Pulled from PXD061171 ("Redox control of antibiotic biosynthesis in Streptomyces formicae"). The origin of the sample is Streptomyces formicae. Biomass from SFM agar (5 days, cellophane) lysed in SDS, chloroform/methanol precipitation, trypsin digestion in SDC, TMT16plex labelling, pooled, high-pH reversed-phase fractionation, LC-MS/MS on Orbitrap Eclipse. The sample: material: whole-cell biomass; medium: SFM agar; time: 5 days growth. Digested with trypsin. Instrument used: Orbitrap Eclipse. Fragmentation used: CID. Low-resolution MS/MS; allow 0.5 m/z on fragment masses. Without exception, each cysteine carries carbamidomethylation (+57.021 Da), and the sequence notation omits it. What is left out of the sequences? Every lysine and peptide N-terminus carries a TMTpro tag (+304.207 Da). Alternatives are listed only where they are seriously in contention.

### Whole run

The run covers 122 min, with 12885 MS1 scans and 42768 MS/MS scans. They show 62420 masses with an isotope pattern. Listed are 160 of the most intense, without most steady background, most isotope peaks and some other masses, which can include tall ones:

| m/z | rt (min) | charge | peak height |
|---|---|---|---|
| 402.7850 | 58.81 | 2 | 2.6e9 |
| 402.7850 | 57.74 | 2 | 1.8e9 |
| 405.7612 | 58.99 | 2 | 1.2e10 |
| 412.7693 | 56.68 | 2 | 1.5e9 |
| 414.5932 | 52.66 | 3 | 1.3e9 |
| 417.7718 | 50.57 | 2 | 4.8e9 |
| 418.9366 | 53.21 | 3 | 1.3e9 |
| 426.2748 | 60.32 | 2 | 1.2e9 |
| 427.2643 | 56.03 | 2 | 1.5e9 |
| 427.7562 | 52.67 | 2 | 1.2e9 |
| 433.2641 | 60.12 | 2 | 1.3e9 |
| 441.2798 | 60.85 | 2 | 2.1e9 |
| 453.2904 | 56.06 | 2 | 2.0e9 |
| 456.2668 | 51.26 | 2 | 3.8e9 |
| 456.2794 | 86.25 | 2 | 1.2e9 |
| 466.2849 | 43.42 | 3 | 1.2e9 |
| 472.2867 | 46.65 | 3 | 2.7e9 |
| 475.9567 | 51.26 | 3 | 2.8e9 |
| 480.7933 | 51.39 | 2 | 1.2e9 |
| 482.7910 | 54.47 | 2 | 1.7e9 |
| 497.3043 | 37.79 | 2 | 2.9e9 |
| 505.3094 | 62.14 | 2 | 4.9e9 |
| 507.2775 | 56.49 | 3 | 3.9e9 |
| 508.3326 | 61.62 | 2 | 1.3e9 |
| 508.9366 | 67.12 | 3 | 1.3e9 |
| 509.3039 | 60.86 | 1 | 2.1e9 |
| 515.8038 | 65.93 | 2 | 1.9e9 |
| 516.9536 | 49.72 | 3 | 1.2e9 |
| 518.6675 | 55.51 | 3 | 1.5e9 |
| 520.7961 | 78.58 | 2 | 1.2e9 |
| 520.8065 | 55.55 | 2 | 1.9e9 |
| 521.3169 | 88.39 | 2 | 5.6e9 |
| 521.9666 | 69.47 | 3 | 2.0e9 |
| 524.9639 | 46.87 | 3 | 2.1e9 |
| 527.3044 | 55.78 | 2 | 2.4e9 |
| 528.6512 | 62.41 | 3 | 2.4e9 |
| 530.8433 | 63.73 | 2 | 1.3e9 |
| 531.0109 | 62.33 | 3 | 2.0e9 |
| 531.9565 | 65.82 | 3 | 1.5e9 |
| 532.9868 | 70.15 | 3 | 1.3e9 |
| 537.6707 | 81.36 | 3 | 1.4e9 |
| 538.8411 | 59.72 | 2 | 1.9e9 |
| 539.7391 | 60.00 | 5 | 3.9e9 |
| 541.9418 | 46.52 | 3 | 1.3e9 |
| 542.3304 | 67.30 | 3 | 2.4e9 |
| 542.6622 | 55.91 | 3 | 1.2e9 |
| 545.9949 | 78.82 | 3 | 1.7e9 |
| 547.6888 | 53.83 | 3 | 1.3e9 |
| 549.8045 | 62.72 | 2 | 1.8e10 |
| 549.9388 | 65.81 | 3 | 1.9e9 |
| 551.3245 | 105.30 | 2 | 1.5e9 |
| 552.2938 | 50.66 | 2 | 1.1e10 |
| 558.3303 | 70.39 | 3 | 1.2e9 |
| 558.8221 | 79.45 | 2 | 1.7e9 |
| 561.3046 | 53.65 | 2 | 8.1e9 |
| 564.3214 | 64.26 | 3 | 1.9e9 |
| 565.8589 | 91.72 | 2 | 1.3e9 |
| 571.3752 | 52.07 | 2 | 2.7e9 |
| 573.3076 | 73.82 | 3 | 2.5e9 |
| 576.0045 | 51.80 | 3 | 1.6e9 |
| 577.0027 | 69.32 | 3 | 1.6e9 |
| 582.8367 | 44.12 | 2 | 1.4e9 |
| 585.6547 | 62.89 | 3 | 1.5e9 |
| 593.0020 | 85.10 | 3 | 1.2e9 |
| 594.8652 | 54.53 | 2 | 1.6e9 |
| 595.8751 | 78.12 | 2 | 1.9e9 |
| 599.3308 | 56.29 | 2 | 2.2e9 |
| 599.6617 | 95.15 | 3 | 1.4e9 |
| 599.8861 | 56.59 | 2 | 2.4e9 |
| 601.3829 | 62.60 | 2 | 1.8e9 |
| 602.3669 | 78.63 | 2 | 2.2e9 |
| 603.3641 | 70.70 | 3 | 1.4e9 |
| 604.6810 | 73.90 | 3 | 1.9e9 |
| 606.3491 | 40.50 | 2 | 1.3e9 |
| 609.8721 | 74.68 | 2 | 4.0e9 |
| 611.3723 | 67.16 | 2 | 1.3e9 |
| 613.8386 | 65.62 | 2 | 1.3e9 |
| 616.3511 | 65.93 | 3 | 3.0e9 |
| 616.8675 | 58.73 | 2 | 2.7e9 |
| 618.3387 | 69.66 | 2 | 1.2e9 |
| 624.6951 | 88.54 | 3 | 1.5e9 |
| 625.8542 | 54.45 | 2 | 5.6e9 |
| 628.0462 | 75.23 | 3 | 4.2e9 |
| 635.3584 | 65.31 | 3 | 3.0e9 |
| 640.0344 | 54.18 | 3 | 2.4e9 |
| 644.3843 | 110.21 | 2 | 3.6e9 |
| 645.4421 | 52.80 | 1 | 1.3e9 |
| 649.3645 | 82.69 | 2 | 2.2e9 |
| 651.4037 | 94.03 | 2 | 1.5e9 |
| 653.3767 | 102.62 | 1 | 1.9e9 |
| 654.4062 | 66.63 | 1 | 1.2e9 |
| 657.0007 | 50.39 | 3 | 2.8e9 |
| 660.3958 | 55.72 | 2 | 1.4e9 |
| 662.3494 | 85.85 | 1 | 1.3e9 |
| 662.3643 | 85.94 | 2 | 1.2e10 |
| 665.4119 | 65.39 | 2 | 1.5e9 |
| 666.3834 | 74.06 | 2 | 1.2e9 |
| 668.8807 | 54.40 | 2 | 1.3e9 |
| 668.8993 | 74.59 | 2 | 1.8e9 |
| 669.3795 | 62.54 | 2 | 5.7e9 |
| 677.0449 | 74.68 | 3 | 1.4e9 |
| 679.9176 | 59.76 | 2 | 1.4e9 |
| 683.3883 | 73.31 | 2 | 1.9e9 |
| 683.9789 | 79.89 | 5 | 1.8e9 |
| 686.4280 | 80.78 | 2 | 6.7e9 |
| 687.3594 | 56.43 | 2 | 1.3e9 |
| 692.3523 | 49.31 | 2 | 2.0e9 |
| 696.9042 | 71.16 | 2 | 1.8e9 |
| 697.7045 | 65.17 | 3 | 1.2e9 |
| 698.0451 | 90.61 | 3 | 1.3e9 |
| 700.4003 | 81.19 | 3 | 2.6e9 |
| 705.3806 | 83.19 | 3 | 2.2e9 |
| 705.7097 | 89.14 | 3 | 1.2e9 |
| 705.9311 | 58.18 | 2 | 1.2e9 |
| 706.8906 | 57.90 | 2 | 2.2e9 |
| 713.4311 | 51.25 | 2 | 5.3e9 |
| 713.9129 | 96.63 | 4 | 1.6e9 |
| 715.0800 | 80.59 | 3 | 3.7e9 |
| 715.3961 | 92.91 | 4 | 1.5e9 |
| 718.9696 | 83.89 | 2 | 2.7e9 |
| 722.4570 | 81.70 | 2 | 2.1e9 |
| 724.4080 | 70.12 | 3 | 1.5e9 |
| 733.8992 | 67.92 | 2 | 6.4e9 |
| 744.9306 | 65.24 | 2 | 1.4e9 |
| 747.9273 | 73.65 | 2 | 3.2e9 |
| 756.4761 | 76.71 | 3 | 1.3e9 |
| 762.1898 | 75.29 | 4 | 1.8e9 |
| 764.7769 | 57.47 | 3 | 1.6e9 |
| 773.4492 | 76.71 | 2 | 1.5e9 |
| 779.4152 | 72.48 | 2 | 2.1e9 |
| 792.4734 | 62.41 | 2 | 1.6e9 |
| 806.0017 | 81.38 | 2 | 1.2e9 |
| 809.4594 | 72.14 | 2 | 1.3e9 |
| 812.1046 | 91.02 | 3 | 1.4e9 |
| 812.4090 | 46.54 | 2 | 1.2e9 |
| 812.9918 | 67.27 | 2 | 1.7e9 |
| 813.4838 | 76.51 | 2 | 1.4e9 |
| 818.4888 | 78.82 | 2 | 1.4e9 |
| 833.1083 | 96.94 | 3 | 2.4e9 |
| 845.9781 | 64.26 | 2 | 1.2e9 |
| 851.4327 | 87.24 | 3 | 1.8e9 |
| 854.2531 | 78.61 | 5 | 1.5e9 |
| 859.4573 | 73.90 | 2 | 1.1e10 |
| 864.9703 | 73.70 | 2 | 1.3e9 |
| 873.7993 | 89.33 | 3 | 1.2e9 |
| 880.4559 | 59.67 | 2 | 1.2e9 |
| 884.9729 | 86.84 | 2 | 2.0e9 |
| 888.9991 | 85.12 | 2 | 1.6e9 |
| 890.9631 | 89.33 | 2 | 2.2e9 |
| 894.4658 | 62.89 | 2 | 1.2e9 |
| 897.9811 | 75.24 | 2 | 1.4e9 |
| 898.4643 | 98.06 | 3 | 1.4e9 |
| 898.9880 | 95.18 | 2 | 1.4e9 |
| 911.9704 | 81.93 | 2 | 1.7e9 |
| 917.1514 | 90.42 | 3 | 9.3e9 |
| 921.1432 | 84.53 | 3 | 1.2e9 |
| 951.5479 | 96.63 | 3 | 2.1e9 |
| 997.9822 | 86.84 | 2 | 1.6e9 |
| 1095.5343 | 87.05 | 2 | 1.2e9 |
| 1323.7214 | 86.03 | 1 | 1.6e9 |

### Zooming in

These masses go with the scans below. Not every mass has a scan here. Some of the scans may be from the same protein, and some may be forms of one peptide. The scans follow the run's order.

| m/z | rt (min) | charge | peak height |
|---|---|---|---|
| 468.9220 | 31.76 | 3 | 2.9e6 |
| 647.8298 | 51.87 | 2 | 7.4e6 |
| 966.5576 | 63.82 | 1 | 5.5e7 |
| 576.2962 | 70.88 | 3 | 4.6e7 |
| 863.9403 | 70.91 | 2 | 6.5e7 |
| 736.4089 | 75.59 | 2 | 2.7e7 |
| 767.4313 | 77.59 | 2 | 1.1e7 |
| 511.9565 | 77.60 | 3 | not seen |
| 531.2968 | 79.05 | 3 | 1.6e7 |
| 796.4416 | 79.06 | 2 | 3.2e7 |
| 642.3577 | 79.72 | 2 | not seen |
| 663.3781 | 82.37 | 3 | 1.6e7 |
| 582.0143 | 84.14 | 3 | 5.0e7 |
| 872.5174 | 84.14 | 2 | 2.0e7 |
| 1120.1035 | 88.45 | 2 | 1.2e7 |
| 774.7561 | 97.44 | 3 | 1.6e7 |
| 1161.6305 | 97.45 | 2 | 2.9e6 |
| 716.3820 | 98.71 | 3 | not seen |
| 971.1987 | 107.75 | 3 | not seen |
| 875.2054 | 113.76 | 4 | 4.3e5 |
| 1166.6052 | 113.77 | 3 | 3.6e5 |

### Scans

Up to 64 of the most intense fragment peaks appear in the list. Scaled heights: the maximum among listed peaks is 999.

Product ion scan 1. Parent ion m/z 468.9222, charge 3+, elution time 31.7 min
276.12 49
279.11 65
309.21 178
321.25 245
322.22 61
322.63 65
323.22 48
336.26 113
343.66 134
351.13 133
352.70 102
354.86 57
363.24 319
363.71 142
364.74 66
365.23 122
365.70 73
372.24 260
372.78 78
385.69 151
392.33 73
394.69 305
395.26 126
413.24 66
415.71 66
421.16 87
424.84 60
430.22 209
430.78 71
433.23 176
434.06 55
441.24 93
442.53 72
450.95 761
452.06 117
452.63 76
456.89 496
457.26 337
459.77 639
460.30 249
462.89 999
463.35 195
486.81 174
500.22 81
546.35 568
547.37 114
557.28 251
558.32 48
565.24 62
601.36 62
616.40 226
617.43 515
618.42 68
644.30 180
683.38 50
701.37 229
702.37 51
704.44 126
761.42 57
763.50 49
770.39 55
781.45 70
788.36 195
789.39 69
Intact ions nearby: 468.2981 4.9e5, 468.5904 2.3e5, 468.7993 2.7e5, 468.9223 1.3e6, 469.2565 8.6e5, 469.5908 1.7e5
Fragment assignments: y2 +TR 276.12 | y3 +H 413.24 | y4 +S 500.22 | y5 +G 557.28 | y6 +S 644.30 | y6++ 322.63 | y7 +G 701.37 | y7++ 351.13 | y8 +S 788.36 | y8++ 394.69 | y9++ +A 430.22 | y10++ +I 486.81 | b2 +AG 433.23 | b3 +I 546.35 | b4 +A 617.43 | b5 +S 704.44 | b6 +G 761.42 | b7++ +S 424.84 | y8-H2O 770.39 | b6-H2O++ 372.24 | precursor-H2O+++ 462.89 | b2 M+1 434.06 | b3 M+1 547.37 | y5 M+1 558.32 | b4 M+1 618.42 | y7 M+1 702.37 | y8 M+1 789.39
Shortlist: {"AGIASGSGSHTR": "almost certain, 99%"}

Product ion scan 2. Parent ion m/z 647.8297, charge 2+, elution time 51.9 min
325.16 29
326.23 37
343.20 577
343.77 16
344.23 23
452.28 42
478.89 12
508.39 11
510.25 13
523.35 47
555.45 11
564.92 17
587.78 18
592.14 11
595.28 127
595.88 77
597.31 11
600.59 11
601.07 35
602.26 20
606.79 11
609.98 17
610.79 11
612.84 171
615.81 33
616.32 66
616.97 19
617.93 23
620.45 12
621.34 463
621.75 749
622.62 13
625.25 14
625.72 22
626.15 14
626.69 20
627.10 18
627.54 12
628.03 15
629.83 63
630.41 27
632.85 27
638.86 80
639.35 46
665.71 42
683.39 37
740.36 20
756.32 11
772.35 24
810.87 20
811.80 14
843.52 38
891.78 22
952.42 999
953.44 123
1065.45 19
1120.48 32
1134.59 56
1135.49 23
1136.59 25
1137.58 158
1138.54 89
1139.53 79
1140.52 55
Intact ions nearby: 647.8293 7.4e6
Fragment assignments: y3 +PAR 343.20 | y7 772.35 | y8 +A 843.52 | b1 +F 452.28 | b2 +A 523.35 | b3 +C 683.39 | b4 +G 740.36 | b6 +PD 952.42 | b8 +PA 1120.48 | y3-H2O 325.16 | y3-NH3 326.23 | y6-NH3 595.28 | precursor-H2O++ 638.86 | b6 M+1 953.44
Shortlist: {"FACGPDPAR": "almost certain, 98%"}

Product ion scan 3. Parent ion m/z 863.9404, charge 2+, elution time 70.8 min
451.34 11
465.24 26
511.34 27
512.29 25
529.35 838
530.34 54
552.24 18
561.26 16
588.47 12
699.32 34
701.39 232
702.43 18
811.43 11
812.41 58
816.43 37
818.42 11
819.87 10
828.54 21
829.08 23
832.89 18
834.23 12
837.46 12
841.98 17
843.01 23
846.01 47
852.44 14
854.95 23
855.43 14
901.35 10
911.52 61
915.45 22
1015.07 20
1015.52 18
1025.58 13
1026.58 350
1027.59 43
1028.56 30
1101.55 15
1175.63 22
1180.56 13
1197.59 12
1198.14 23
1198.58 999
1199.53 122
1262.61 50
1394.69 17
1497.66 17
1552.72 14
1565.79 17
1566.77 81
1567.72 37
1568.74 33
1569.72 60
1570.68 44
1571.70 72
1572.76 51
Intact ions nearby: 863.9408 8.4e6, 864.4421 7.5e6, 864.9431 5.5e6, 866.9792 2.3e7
Fragment assignments: y5 529.35 | y7 +GD 701.39 | y8 +D 816.43 | y9 +V 915.45 | y11 +FL 1175.63 | y12 +S 1262.61 | b1 +C 465.24 | b3 +SF 699.32 | b4 +L 812.41 | b5 +V 911.52 | b6 +D 1026.58 | b8 +GD 1198.58 | b10 +PV 1394.69 | y5-H2O 511.34 | precursor-H2O++ 854.95 | y5 M+1 530.34 | y7 M+1 702.43 | b6 M+1 1027.59 | b8 M+1 1199.53
Shortlist: {"CSFLVDGDPVGTR": "almost certain, 99%"}

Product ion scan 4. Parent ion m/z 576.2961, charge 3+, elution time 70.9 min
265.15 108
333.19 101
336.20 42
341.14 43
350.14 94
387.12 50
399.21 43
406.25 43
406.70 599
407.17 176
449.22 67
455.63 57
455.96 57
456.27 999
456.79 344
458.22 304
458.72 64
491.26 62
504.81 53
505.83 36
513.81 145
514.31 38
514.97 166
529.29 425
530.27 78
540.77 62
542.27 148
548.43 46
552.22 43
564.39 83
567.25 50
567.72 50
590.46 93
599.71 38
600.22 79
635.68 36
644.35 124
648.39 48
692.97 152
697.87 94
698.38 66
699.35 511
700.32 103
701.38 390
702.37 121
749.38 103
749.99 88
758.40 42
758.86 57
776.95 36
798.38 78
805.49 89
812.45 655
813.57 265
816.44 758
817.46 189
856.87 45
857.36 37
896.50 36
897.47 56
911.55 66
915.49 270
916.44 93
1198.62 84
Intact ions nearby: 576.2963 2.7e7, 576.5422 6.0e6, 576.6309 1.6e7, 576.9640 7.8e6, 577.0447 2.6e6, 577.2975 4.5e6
Same neutral mass as scan 3, at another charge and at about the same time. The peaks in common include scan 3's b3, b4, b5, b8, y5, y7, y8 and y9.
Fragment assignments: y3 +GTR 333.19 | y5 +PV 529.29 | y5++ 265.15 | y6 +D 644.35 | y7 +G 701.38 | y8 +D 816.44 | y9 +V 915.49 | y9++ 458.22 | y10++ +L 514.97 | b2 +CS 552.22 | b3 +F 699.35 | b3++ 350.14 | b4 +L 812.45 | b4++ 406.70 | b5 +V 911.55 | b5++ 456.27 | b6++ +D 513.81 | b7++ +G 542.27 | b8 +D 1198.62 | b8++ 599.71 | b9++ +P 648.39 | b10++ +V 697.87 | b12++ +GT 776.95 | y8-H2O 798.38 | y9-H2O 897.47 | y9-H2O++ 449.22 | b6-H2O++ 504.81 | y5 M+1 530.27 | b3 M+1 700.32 | y7 M+1 702.37 | b4 M+1 813.57 | y8 M+1 817.46 | y9 M+1 916.44
Shortlist: {"CSFLVDGDPVGTR": "almost certain, 99%"}

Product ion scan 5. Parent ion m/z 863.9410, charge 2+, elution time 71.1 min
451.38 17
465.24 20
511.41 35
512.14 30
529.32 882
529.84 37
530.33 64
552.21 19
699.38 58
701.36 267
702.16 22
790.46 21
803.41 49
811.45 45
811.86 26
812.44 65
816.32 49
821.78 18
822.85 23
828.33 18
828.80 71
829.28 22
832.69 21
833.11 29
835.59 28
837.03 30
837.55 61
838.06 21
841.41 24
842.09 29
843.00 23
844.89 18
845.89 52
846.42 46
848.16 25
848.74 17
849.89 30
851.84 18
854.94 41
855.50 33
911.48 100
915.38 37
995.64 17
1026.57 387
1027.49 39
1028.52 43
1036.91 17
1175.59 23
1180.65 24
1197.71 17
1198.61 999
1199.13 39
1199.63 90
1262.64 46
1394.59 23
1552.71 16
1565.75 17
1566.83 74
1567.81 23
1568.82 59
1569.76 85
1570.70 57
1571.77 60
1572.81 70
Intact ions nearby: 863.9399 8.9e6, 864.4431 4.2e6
The same neutral mass as scan 4, in a different charge state and at about the same time. The peaks in common include scan 4's b3, b4, b5, b8, y5, y7, y8 and y9.
Fragment assignments: y5 529.32 | y7 +GD 701.36 | y8 +D 816.32 | y9 +V 915.38 | y10 +L 1028.52 | y11 +F 1175.59 | y12 +S 1262.64 | b1 +C 465.24 | b3 +SF 699.38 | b4 +L 812.44 | b5 +V 911.48 | b6 +D 1026.57 | b8 +GD 1198.61 | b10 +PV 1394.59 | b12 +GT 1552.71 | b8-H2O 1180.65 | precursor-H2O++ 854.94 | y7 M+1 702.16 | b6 M+1 1027.49
Shortlist: {"CSFLVDGDPVGTR": "almost certain, 99%"}

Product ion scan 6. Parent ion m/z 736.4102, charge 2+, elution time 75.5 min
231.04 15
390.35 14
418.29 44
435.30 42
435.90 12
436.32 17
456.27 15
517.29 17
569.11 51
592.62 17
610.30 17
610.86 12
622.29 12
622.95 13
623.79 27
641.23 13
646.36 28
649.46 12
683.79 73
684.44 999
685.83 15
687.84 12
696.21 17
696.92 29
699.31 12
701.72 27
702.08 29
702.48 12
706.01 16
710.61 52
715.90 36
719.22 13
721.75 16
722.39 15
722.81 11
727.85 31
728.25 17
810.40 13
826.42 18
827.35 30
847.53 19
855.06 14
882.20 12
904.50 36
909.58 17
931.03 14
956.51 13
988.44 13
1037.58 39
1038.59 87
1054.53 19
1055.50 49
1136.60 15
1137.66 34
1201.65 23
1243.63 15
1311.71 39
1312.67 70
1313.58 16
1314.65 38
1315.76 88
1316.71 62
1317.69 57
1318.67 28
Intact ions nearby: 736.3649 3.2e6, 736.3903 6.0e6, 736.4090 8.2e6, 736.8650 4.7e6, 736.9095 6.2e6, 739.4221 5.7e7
Fragment assignments: y3 +YPR 435.30
Shortlist: {"LVEYVEYPR": "highly likely, 90%"}

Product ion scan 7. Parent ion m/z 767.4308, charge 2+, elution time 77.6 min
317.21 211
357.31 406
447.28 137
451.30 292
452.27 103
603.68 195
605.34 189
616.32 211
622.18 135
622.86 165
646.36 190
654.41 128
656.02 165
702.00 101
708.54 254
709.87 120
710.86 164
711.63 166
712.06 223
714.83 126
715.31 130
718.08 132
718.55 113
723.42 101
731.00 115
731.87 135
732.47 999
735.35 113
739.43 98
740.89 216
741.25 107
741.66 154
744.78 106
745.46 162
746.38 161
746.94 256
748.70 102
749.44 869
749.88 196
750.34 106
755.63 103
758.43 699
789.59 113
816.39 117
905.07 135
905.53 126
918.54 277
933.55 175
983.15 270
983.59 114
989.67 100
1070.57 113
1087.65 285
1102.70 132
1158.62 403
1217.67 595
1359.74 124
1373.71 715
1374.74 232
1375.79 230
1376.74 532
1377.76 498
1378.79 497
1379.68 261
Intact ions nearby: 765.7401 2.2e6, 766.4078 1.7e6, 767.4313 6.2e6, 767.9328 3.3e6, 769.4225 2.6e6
Fragment assignments: y3 +AAR 317.21 | y6 +ALD 616.32 | y7 +E 745.46 | y8 +A 816.39 | y11 +GTL 1087.65 | y12 +A 1158.62 | b2 +AA 447.28 | b4 +GT 605.34 | b5 +L 718.55 | b6 +A 789.59 | b7 +E 918.54 | b8 +A 989.67 | b9 +L 1102.70 | b10 +D 1217.67 | b12 +AA 1359.74 | y11-NH3 1070.57 | precursor-H2O++ 758.43
Shortlist: {"AAGTLAEALDAAR": "almost certain, 99%"}

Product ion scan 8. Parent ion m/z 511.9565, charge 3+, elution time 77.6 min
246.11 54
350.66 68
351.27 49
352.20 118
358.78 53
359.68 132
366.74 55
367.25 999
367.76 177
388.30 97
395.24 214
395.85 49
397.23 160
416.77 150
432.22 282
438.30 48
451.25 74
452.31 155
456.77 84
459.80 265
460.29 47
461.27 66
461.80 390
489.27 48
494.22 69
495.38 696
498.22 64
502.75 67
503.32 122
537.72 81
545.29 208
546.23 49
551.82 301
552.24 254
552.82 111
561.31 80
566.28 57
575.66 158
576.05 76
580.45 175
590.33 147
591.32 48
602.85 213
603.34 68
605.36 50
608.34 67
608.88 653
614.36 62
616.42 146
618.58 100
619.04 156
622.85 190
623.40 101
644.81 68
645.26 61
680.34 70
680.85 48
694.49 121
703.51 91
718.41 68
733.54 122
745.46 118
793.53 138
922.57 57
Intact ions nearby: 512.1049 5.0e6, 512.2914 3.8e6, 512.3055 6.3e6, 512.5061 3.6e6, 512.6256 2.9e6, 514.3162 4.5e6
The same neutral mass as scan 7, at another charge and at about the same time. The peaks in common include that scan's b4, b5, y6 and y7.
Fragment assignments: y2 +AR 246.11 | y4 +DA 432.22 | y5 +L 545.29 | y6 +A 616.42 | y7 +E 745.46 | b4 605.36 | b5 +L 718.41 | b6++ +A 395.24 | b7++ +E 459.80 | b8++ +A 495.38 | b9++ +L 551.82 | b11++ +DA 644.81 | b12++ +A 680.34 | y5 M+1 546.23
Shortlist: {"AAGTLAEALDAAR": "highly likely, 90%"}

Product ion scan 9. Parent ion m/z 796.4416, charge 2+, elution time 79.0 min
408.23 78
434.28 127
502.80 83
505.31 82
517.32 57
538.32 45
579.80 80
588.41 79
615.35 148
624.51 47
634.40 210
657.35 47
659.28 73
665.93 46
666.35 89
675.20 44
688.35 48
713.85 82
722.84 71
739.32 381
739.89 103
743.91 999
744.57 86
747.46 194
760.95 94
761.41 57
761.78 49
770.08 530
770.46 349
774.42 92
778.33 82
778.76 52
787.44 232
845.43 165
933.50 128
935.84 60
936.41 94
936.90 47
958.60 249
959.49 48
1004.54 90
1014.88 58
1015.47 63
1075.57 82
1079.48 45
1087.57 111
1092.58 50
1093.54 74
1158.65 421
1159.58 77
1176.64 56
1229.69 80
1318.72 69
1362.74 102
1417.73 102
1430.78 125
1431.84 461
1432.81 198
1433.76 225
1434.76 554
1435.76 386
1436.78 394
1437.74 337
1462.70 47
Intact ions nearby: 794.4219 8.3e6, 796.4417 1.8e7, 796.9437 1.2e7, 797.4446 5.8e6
Fragment assignments: y5 517.32 | y6 +A 588.41 | y7 +A 659.28 | y8 +W 845.43 | y9 +L 958.60 | y10 +E 1087.57 | y11 +A 1158.65 | y11++ 579.80 | b1 +E 434.28 | b2 +A 505.31 | b3 +E 634.40 | b4 +L 747.46 | b5 +W 933.50 | b6 +A 1004.54 | b7 +A 1075.57 | b8 +T 1176.64 | b10 +AA 1318.72 | b11 +V 1417.73 | b9-H2O 1229.69 | precursor-H2O++ 787.44 | y9 M+1 959.49 | y11 M+1 1159.58
Shortlist: {"EAELWAATAAVR": "almost certain, 99%"}

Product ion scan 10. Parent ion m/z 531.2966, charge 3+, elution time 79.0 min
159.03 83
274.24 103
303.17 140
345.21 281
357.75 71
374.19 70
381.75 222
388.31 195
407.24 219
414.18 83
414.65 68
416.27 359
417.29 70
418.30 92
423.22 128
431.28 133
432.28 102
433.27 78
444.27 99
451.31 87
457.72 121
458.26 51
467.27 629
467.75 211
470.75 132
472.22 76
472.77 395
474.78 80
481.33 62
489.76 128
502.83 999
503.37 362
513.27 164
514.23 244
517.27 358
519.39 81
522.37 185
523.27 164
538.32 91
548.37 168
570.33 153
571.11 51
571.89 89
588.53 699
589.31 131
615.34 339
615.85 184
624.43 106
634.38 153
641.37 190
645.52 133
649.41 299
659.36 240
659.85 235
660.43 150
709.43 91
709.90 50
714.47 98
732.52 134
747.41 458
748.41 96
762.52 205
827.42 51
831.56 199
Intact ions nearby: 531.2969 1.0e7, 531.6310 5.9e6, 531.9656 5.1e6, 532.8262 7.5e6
Same neutral mass as scan 9, in a different charge state and at about the same time. The peaks in common include scan 9's b3, b4, y5 and y7.
Fragment assignments: y2 +VR 274.24 | y3 +A 345.21 | y4 +A 416.27 | y5 +T 517.27 | y7 +AA 659.36 | y8++ +W 423.22 | b3 +EAE 634.38 | b4 +L 747.41 | b4++ 374.19 | b5++ +W 467.27 | b6++ +A 502.83 | b7++ +A 538.32 | b9++ +TA 624.43 | b10++ +A 659.85 | b11++ +V 709.43 | y8-H2O 827.42 | b9-H2O++ 615.34 | y6 or b8++ 588.53 | imm(W) 159.03 | y4 M+1 417.29 | b4 M+1 748.41
Shortlist: {"EAELWAATAAVR": "almost certain, 99%"}

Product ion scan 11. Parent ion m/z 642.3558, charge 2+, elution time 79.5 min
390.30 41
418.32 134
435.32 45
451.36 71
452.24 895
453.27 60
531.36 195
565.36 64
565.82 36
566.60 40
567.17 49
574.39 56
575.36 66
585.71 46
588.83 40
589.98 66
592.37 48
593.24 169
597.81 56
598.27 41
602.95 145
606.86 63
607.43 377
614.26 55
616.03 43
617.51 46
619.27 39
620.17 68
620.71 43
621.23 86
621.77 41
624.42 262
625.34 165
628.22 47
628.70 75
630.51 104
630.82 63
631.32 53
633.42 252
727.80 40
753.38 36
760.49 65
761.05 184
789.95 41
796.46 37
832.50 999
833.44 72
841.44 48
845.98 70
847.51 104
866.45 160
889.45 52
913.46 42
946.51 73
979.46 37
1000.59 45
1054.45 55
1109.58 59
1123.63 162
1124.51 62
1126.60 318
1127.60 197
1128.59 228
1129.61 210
Fragment assignments: y4 452.24 | y5 +D 567.17 | y6 +W 753.38 | y7 +L 866.45 | b1 +L 418.32 | b2 +L 531.36 | b4 +WD 832.50 | b5 +G 889.45 | b6 +G 946.51 | b7 +Y 1109.58 | a1 390.30 | precursor-H2O++ 633.42 | y4 M+1 453.27 | b4 M+1 833.44
Shortlist: {"LLWDGGYR": "almost certain, 99%"}

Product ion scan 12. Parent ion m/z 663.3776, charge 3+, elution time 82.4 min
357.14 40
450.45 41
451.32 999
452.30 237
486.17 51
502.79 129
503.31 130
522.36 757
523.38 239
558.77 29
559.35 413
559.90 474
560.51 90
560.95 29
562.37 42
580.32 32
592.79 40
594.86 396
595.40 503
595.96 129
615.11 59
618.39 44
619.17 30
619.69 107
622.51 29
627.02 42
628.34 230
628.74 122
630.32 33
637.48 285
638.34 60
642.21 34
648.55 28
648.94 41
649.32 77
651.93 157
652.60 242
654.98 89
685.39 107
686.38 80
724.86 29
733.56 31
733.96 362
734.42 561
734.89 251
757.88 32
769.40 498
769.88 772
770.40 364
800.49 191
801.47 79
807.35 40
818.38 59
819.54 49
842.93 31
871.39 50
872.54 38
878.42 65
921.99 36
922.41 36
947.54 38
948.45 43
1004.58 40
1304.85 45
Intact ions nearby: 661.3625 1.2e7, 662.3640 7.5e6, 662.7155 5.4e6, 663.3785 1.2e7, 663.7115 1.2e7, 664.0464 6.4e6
Fragment assignments: y1 +K 451.32 | y2 +A 522.36 | y3 +Y 685.39 | y4 +D 800.49 | y5 +A 871.39 | b3 +DVV 618.39 | b5 +TV 818.38 | b6 +E 947.54 | b7 +G 1004.58 | b7++ 502.79 | b8++ +L 559.35 | b9++ +A 594.86 | b10++ +D 652.60 | b11++ +Y 733.96 | b12++ +A 769.88 | y1 M+1 452.30 | y2 M+1 523.38 | y4 M+1 801.47
Shortlist: {"DVVTVEGLADYAK": "almost certain, 99%"}

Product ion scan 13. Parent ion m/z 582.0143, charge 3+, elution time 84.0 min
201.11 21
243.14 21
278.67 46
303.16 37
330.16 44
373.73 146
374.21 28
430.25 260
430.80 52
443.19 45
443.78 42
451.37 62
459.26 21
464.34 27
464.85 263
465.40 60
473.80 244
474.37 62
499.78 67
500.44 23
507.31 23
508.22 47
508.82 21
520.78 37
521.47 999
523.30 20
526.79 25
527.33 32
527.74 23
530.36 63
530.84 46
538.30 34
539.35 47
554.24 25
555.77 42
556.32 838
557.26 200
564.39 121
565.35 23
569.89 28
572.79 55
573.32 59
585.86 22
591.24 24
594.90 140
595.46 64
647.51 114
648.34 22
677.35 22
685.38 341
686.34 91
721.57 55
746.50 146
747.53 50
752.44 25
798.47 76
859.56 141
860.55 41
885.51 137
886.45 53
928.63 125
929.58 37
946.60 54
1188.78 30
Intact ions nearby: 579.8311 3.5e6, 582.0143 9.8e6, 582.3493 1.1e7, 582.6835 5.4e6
Fragment assignments: y2 +QR 303.16 | y4 +GV 459.26 | y5 +P 556.32 | y5++ 278.67 | y6 +E 685.38 | y7 +L 798.47 | y8 +S 885.51 | y8++ 443.19 | y9++ +L 499.78 | b3 +LTQ 647.51 | b4 +V 746.50 | b4++ 373.73 | b5 +L 859.56 | b5++ 430.25 | b6 +S 946.60 | b6++ 473.80 | b7++ +L 530.36 | b8 +E 1188.78 | b8++ 594.90 | b11++ +PGV 721.57 | y5-H2O 538.30 | y5-NH3 539.35 | b6-H2O 928.63 | b6-H2O++ 464.85 | b7-H2O++ 521.47 | y5 M+1 557.26 | b3 M+1 648.34 | y6 M+1 686.34 | b4 M+1 747.53 | b5 M+1 860.55 | y8 M+1 886.45
Shortlist: {"LTQVLSLEPGVQR": "almost certain, 99%"}

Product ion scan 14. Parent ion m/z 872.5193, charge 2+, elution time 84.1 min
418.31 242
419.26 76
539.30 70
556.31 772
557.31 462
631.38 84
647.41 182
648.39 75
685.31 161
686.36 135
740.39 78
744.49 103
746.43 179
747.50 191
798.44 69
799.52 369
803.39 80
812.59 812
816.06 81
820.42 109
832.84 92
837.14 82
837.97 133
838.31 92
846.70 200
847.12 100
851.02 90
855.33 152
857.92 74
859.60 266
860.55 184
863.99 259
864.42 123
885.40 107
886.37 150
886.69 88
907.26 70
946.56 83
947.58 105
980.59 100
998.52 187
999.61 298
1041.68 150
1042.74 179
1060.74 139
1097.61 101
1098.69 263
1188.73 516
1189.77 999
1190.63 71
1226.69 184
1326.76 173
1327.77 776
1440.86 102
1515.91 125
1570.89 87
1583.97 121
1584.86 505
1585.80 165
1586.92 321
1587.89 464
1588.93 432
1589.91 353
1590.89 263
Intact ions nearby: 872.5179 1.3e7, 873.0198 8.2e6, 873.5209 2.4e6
Same neutral mass as scan 13, at another charge and at about the same time. Shared peaks include scan 13's b4, b5, b6, b8, y5, y6, y7 and y8.
Fragment assignments: y5 556.31 | y6 +E 685.31 | y7 +L 798.44 | y8 +S 885.40 | y9 +L 998.52 | y10 +V 1097.61 | y12 +TQ 1326.76 | b1 +L 418.31 | b3 +TQ 647.41 | b4 +V 746.43 | b5 +L 859.60 | b6 +S 946.56 | b8 +LE 1188.73 | y5-NH3 539.30 | y9-H2O 980.59 | b7-H2O 1041.68 | b7-NH3 1042.74 | b1 M+1 419.26 | b3 M+1 648.39 | b5 M+1 860.55
Shortlist: {"LTQVLSLEPGVQR": "almost certain, 99%"}

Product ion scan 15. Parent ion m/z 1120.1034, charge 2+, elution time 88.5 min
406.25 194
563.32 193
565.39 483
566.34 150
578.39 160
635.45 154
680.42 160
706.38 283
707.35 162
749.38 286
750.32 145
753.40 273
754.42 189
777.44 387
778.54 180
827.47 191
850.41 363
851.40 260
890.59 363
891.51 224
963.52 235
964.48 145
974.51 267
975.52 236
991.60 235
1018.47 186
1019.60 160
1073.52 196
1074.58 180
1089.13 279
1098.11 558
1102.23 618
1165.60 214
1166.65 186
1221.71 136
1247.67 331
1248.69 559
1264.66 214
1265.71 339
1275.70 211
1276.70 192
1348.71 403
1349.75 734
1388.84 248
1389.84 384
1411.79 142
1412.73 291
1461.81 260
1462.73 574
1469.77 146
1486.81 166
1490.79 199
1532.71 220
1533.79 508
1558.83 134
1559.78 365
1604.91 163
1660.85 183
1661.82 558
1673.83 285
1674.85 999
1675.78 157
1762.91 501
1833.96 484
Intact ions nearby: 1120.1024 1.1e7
Fragment assignments: y5 563.32 | y6 +W 749.38 | y7 +T 850.41 | y8 +L 963.52 | y11 +GN(+0.98)L 1248.69 | y12 +T 1349.75 | y13 +L 1462.73 | y14 +A 1533.79 | y15 +A 1604.91 | y16 +G 1661.82 | y17 +T 1762.91 | y18 +A 1833.96 | b1 +T 406.25 | b3 +AT 578.39 | b4 +G 635.45 | b5 +A 706.38 | b6 +A 777.44 | b7 +L 890.59 | b8 +T 991.60 | b12 1389.84 | b13 +T 1490.79 | b5 M+1 707.35 | y6 M+1 750.32 | b6 M+1 778.54 | b7 M+1 891.51 | y8 M+1 964.48
Shortlist: {"TATGAALTGN(+0.98)LLTWTGTER": "highly likely, 85%"}

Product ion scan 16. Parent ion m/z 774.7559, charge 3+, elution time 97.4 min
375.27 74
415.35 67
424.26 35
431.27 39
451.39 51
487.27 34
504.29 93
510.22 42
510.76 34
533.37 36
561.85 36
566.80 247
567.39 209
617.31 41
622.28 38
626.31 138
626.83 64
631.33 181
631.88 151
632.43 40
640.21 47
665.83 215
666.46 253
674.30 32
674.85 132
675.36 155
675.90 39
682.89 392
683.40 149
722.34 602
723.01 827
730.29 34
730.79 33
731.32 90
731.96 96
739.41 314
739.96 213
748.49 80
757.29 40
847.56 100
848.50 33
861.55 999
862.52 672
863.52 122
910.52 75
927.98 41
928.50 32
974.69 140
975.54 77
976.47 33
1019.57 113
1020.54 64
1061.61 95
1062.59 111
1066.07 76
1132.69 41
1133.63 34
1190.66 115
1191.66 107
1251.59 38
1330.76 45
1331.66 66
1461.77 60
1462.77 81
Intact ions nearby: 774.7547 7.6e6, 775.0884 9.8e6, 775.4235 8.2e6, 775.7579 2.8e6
Fragment assignments: y3 +TVR 375.27 | y4 +E 504.29 | y5 +L 617.31 | y7 +PF 861.55 | y7++ 431.27 | y9 +SL 1061.61 | y10 +E 1190.66 | b2 +EV 533.37 | b5 +GGT 748.49 | b6 +V 847.56 | b8 +GD 1019.57 | b9 +I 1132.69 | b9++ 566.80 | b10++ +E 631.33 | b11++ +S 674.85 | b12 +L 1461.77 | b12++ 731.32 | y4-NH3 487.27 | b11-H2O 1330.76 | b11-H2O++ 665.83 | b12-H2O++ 722.34 | y8 or b16++ 974.69 | b6 M+1 848.50 | y7 M+1 862.52 | b8 M+1 1020.54 | b9 M+1 1133.63 | y10 M+1 1191.66
Shortlist: {"EVGGTVGDIESLPFLETVR": "almost certain, 99%"}

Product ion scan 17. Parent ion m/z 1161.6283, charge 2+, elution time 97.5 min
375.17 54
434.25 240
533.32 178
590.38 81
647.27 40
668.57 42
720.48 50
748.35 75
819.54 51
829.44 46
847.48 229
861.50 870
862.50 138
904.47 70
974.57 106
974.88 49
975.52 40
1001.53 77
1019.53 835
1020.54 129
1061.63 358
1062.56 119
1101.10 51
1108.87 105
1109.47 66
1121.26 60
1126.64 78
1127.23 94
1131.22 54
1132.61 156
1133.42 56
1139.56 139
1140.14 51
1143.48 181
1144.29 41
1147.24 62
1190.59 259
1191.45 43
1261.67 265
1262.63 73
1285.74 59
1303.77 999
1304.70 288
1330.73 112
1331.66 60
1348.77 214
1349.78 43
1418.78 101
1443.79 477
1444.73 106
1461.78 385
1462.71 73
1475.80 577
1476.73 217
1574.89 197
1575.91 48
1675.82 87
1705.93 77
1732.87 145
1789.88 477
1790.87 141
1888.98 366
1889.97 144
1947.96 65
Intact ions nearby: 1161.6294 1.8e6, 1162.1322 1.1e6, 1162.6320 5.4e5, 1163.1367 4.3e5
The same neutral mass as scan 16, in a different charge state and at about the same time. The peaks in common include that scan's b6, b8, b9, b12, y3, y7, y9 and y10.
Fragment assignments: y3 +TVR 375.17 | y7 861.50 | y8 +L 974.57 | y9 +S 1061.63 | y10 +E 1190.59 | y11 +I 1303.77 | y12 +D 1418.78 | y13 +G 1475.80 | y14 +V 1574.89 | y15 +T 1675.82 | y16 +G 1732.87 | y17 +G 1789.88 | y18 +V 1888.98 | b1 +E 434.25 | b2 +V 533.32 | b3 +G 590.38 | b4 +G 647.27 | b5 +T 748.35 | b6 +V 847.48 | b7 +G 904.47 | b8 +D 1019.53 | b9 +I 1132.61 | b10 +E 1261.67 | b11 +S 1348.77 | b12 +L 1461.78 | b14 +PF 1705.93 | b16 +LE 1947.96 | y11-H2O 1285.74 | b6-H2O 829.44 | b8-H2O 1001.53 | b11-H2O 1330.73 | b12-H2O 1443.79 | a5 720.48 | a6 819.54 | y7 M+1 862.50 | b8 M+1 1020.54 | y9 M+1 1062.56 | b9 M+1 1133.42 | y10 M+1 1191.45 | b10 M+1 1262.63 | y11 M+1 1304.70 | b11 M+1 1349.78 | b12-H2O M+1 1444.73 | b12 M+1 1462.71 | y13 M+1 1476.73 | y14 M+1 1575.91 | y17 M+1 1790.87 | y18 M+1 1889.97
Shortlist: {"EVGGTVGDIESLPFLETVR": "almost certain, 99%"}

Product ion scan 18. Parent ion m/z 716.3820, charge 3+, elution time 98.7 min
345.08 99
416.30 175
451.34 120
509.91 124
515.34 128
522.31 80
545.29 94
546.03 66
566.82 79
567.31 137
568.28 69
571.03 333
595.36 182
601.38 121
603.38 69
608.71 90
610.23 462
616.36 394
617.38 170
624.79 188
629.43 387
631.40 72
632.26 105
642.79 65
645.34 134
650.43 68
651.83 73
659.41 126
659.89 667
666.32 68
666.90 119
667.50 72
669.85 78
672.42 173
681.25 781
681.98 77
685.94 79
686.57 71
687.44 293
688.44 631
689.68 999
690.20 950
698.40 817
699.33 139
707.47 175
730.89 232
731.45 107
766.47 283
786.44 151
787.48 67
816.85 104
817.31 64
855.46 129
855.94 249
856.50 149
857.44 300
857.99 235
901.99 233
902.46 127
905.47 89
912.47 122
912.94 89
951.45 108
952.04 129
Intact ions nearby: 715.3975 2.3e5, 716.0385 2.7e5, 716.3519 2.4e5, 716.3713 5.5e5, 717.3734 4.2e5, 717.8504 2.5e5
Fragment assignments: y3 +VAR 345.08 | y4 +A 416.30 | y5 +V 515.34 | y6 +T 616.36 | y7 +A 687.44 | y8 +V 786.44 | y13++ 686.57 | b6 905.47 | b9++ +LDD 624.79 | b10++ +L 681.25 | b11++ +V 730.89 | b12++ +A 766.47 | b13++ +T 816.85 | b15++ +VA 901.99 | b16++ +V 951.45 | b14-H2O++ 857.44 | y6 M+1 617.38 | y8 M+1 787.48
Shortlist: {"GMPDAELDDLVATVAVAR": "highly likely, 90%"}

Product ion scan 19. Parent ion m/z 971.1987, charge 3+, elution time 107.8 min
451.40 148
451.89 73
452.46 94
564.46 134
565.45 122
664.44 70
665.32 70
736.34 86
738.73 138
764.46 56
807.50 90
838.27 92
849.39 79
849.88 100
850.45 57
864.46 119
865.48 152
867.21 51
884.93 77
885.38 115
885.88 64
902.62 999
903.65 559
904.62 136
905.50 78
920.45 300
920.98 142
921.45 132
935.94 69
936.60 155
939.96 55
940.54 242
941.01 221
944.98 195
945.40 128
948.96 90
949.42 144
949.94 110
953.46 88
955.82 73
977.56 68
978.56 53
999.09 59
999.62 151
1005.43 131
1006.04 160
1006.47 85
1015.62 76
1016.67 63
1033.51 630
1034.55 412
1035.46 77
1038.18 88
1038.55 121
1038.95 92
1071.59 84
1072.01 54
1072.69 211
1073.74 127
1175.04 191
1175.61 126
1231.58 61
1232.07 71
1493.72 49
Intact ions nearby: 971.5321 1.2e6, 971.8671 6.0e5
Fragment assignments: y1 +K 451.40 | y2 +I 564.46 | y5 +PQI 902.62 | y5++ 451.89 | y7 +GL 1072.69 | b6 1033.51 | b10 1493.72 | b12++ +GF 849.88 | b13++ +A 885.38 | b15++ +AG 949.42 | b16++ +L 1005.43 | b19++ +PQI 1175.04 | b5 or b14++ 920.45 | y5 M+1 903.65 | b6 M+1 1034.55 | y7 M+1 1073.74
Shortlist: {"NDEAWLPDTFGFAAGLPQIIK": "highly likely, 90%"}

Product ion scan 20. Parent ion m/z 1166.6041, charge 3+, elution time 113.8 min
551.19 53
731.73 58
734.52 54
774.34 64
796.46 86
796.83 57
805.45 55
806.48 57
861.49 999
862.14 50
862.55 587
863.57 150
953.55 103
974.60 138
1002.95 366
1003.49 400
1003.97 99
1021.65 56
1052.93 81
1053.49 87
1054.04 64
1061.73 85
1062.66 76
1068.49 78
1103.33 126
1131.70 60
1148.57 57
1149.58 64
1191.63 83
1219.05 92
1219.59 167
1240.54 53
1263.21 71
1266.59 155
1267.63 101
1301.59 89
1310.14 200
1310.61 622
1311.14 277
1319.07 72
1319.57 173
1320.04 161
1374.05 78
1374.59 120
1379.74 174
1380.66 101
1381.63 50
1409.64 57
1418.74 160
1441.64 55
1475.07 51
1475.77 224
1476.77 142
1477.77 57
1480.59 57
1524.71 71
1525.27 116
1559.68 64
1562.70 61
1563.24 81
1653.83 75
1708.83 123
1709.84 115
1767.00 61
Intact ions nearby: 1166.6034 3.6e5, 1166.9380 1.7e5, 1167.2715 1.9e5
Relative to scan 16, this peptide measures about 1175.54 Da heavier. Recurring here: scan 16's y7 and y9. Shifted by that mass, divided by the ion's charge: that scan's b2 to 1708.83 (b13 here), b10++ to 1219.59 (b21++ here), b12++ to 1319.57 (b23++ here).
Fragment assignments: y7 861.49 | y8 +L 974.60 | y9 +S 1061.73 | y12 +DIE 1418.74 | y13 +G 1475.77 | b7 1068.49 | b9 +VV 1266.59 | b10 +I 1379.74 | b13 +TEV 1708.83 | b21++ 1219.59 | b23++ +SL 1319.57 | b8-H2O 1149.58 | b17-H2O++ 1003.49 | b23-H2O++ 1310.61 | b6 or b16-H2O++ 953.55 | b9 M+1 1267.63 | b10 M+1 1380.66 | y13 M+1 1476.77 | b13 M+1 1709.84
Shortlist: {"M(+15.99)ATDDVDVVITEVGGTVGDIESLPFLETVR": "highly likely, 90%"}

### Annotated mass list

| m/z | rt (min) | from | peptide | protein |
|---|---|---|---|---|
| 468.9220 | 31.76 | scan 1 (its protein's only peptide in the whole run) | AGIASGSGSHTR | histidine kinase (A0A291QFP6) (rests on one peptide) |
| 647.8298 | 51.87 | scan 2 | FACGPDPAR | Luciferase-like domain-containing protein (A0A291QLK5) |
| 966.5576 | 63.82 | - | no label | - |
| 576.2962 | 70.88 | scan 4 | CSFLVDGDPVGTR | N-formylglutamate deformylase (A0A291QAI3) |
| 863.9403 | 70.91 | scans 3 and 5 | CSFLVDGDPVGTR | N-formylglutamate deformylase (A0A291QAI3) |
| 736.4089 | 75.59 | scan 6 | LVEYVEYPR | pyrG |
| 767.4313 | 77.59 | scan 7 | AAGTLAEALDAAR | N-formylglutamate deformylase (A0A291QAI3) |
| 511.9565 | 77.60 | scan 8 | AAGTLAEALDAAR | N-formylglutamate deformylase (A0A291QAI3) |
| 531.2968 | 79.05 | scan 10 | EAELWAATAAVR | Alpha-mannosidase (A0A291QLT5) |
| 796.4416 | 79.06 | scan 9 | EAELWAATAAVR | Alpha-mannosidase (A0A291QLT5) |
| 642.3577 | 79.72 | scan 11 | LLWDGGYR | Luciferase-like domain-containing protein (A0A291QLK5) |
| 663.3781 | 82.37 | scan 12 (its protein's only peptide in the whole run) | DVVTVEGLADYAK | Xanthine dehydrogenase iron-sulfur subunit (A0A291QIU7) (rests on one peptide) |
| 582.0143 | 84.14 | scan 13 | LTQVLSLEPGVQR | Alpha-mannosidase (A0A291QLT5) |
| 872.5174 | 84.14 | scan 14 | LTQVLSLEPGVQR | Alpha-mannosidase (A0A291QLT5) |
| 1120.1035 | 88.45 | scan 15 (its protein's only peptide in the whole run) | TATGAALTGN(+0.98)LLTWTGTER | Peptidoglycan binding domain 1 (A0A291QLT2) (rests on one peptide) |
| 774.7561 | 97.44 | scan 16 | EVGGTVGDIESLPFLETVR | pyrG |
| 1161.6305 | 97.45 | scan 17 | EVGGTVGDIESLPFLETVR | pyrG |
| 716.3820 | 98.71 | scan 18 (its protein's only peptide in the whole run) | GMPDAELDDLVATVAVAR | FO synthase (A0A291Q9Z5) (rests on one peptide) |
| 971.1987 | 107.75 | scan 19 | NDEAWLPDTFGFAAGLPQIIK | Alpha-mannosidase (A0A291QLT5) |
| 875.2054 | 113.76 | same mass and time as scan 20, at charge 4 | M(+15.99)ATDDVDVVITEVGGTVGDIESLPFLETVR | pyrG |
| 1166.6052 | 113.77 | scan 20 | M(+15.99)ATDDVDVVITEVGGTVGDIESLPFLETVR | pyrG |

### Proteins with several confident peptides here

- Scans 2 and 11: 2 peptides of Luciferase-like domain-containing protein (KY5_7573, A0A291QLK5). These scans cover residues 137-144 and 268-276 of its 326 residues.
- Scans 3, 4, 5, 7 and 8: 2 peptides of N-formylglutamate deformylase (KY5_3792c, A0A291QAI3). These scans cover residues 282-294 and 308-320 of its 342 residues.
- Scans 6, 16, 17 and 20: 3 peptides of CTP synthase (pyrG, A0A291Q5H8). These scans cover residues 141-170 and 507-515 of its 559 residues.
- Scans 9, 10, 13, 14 and 19: 3 peptides of Alpha-mannosidase (KY5_7387, A0A291QLT5). These scans cover residues 367-387, 544-555 and 750-762 of its 1005 residues.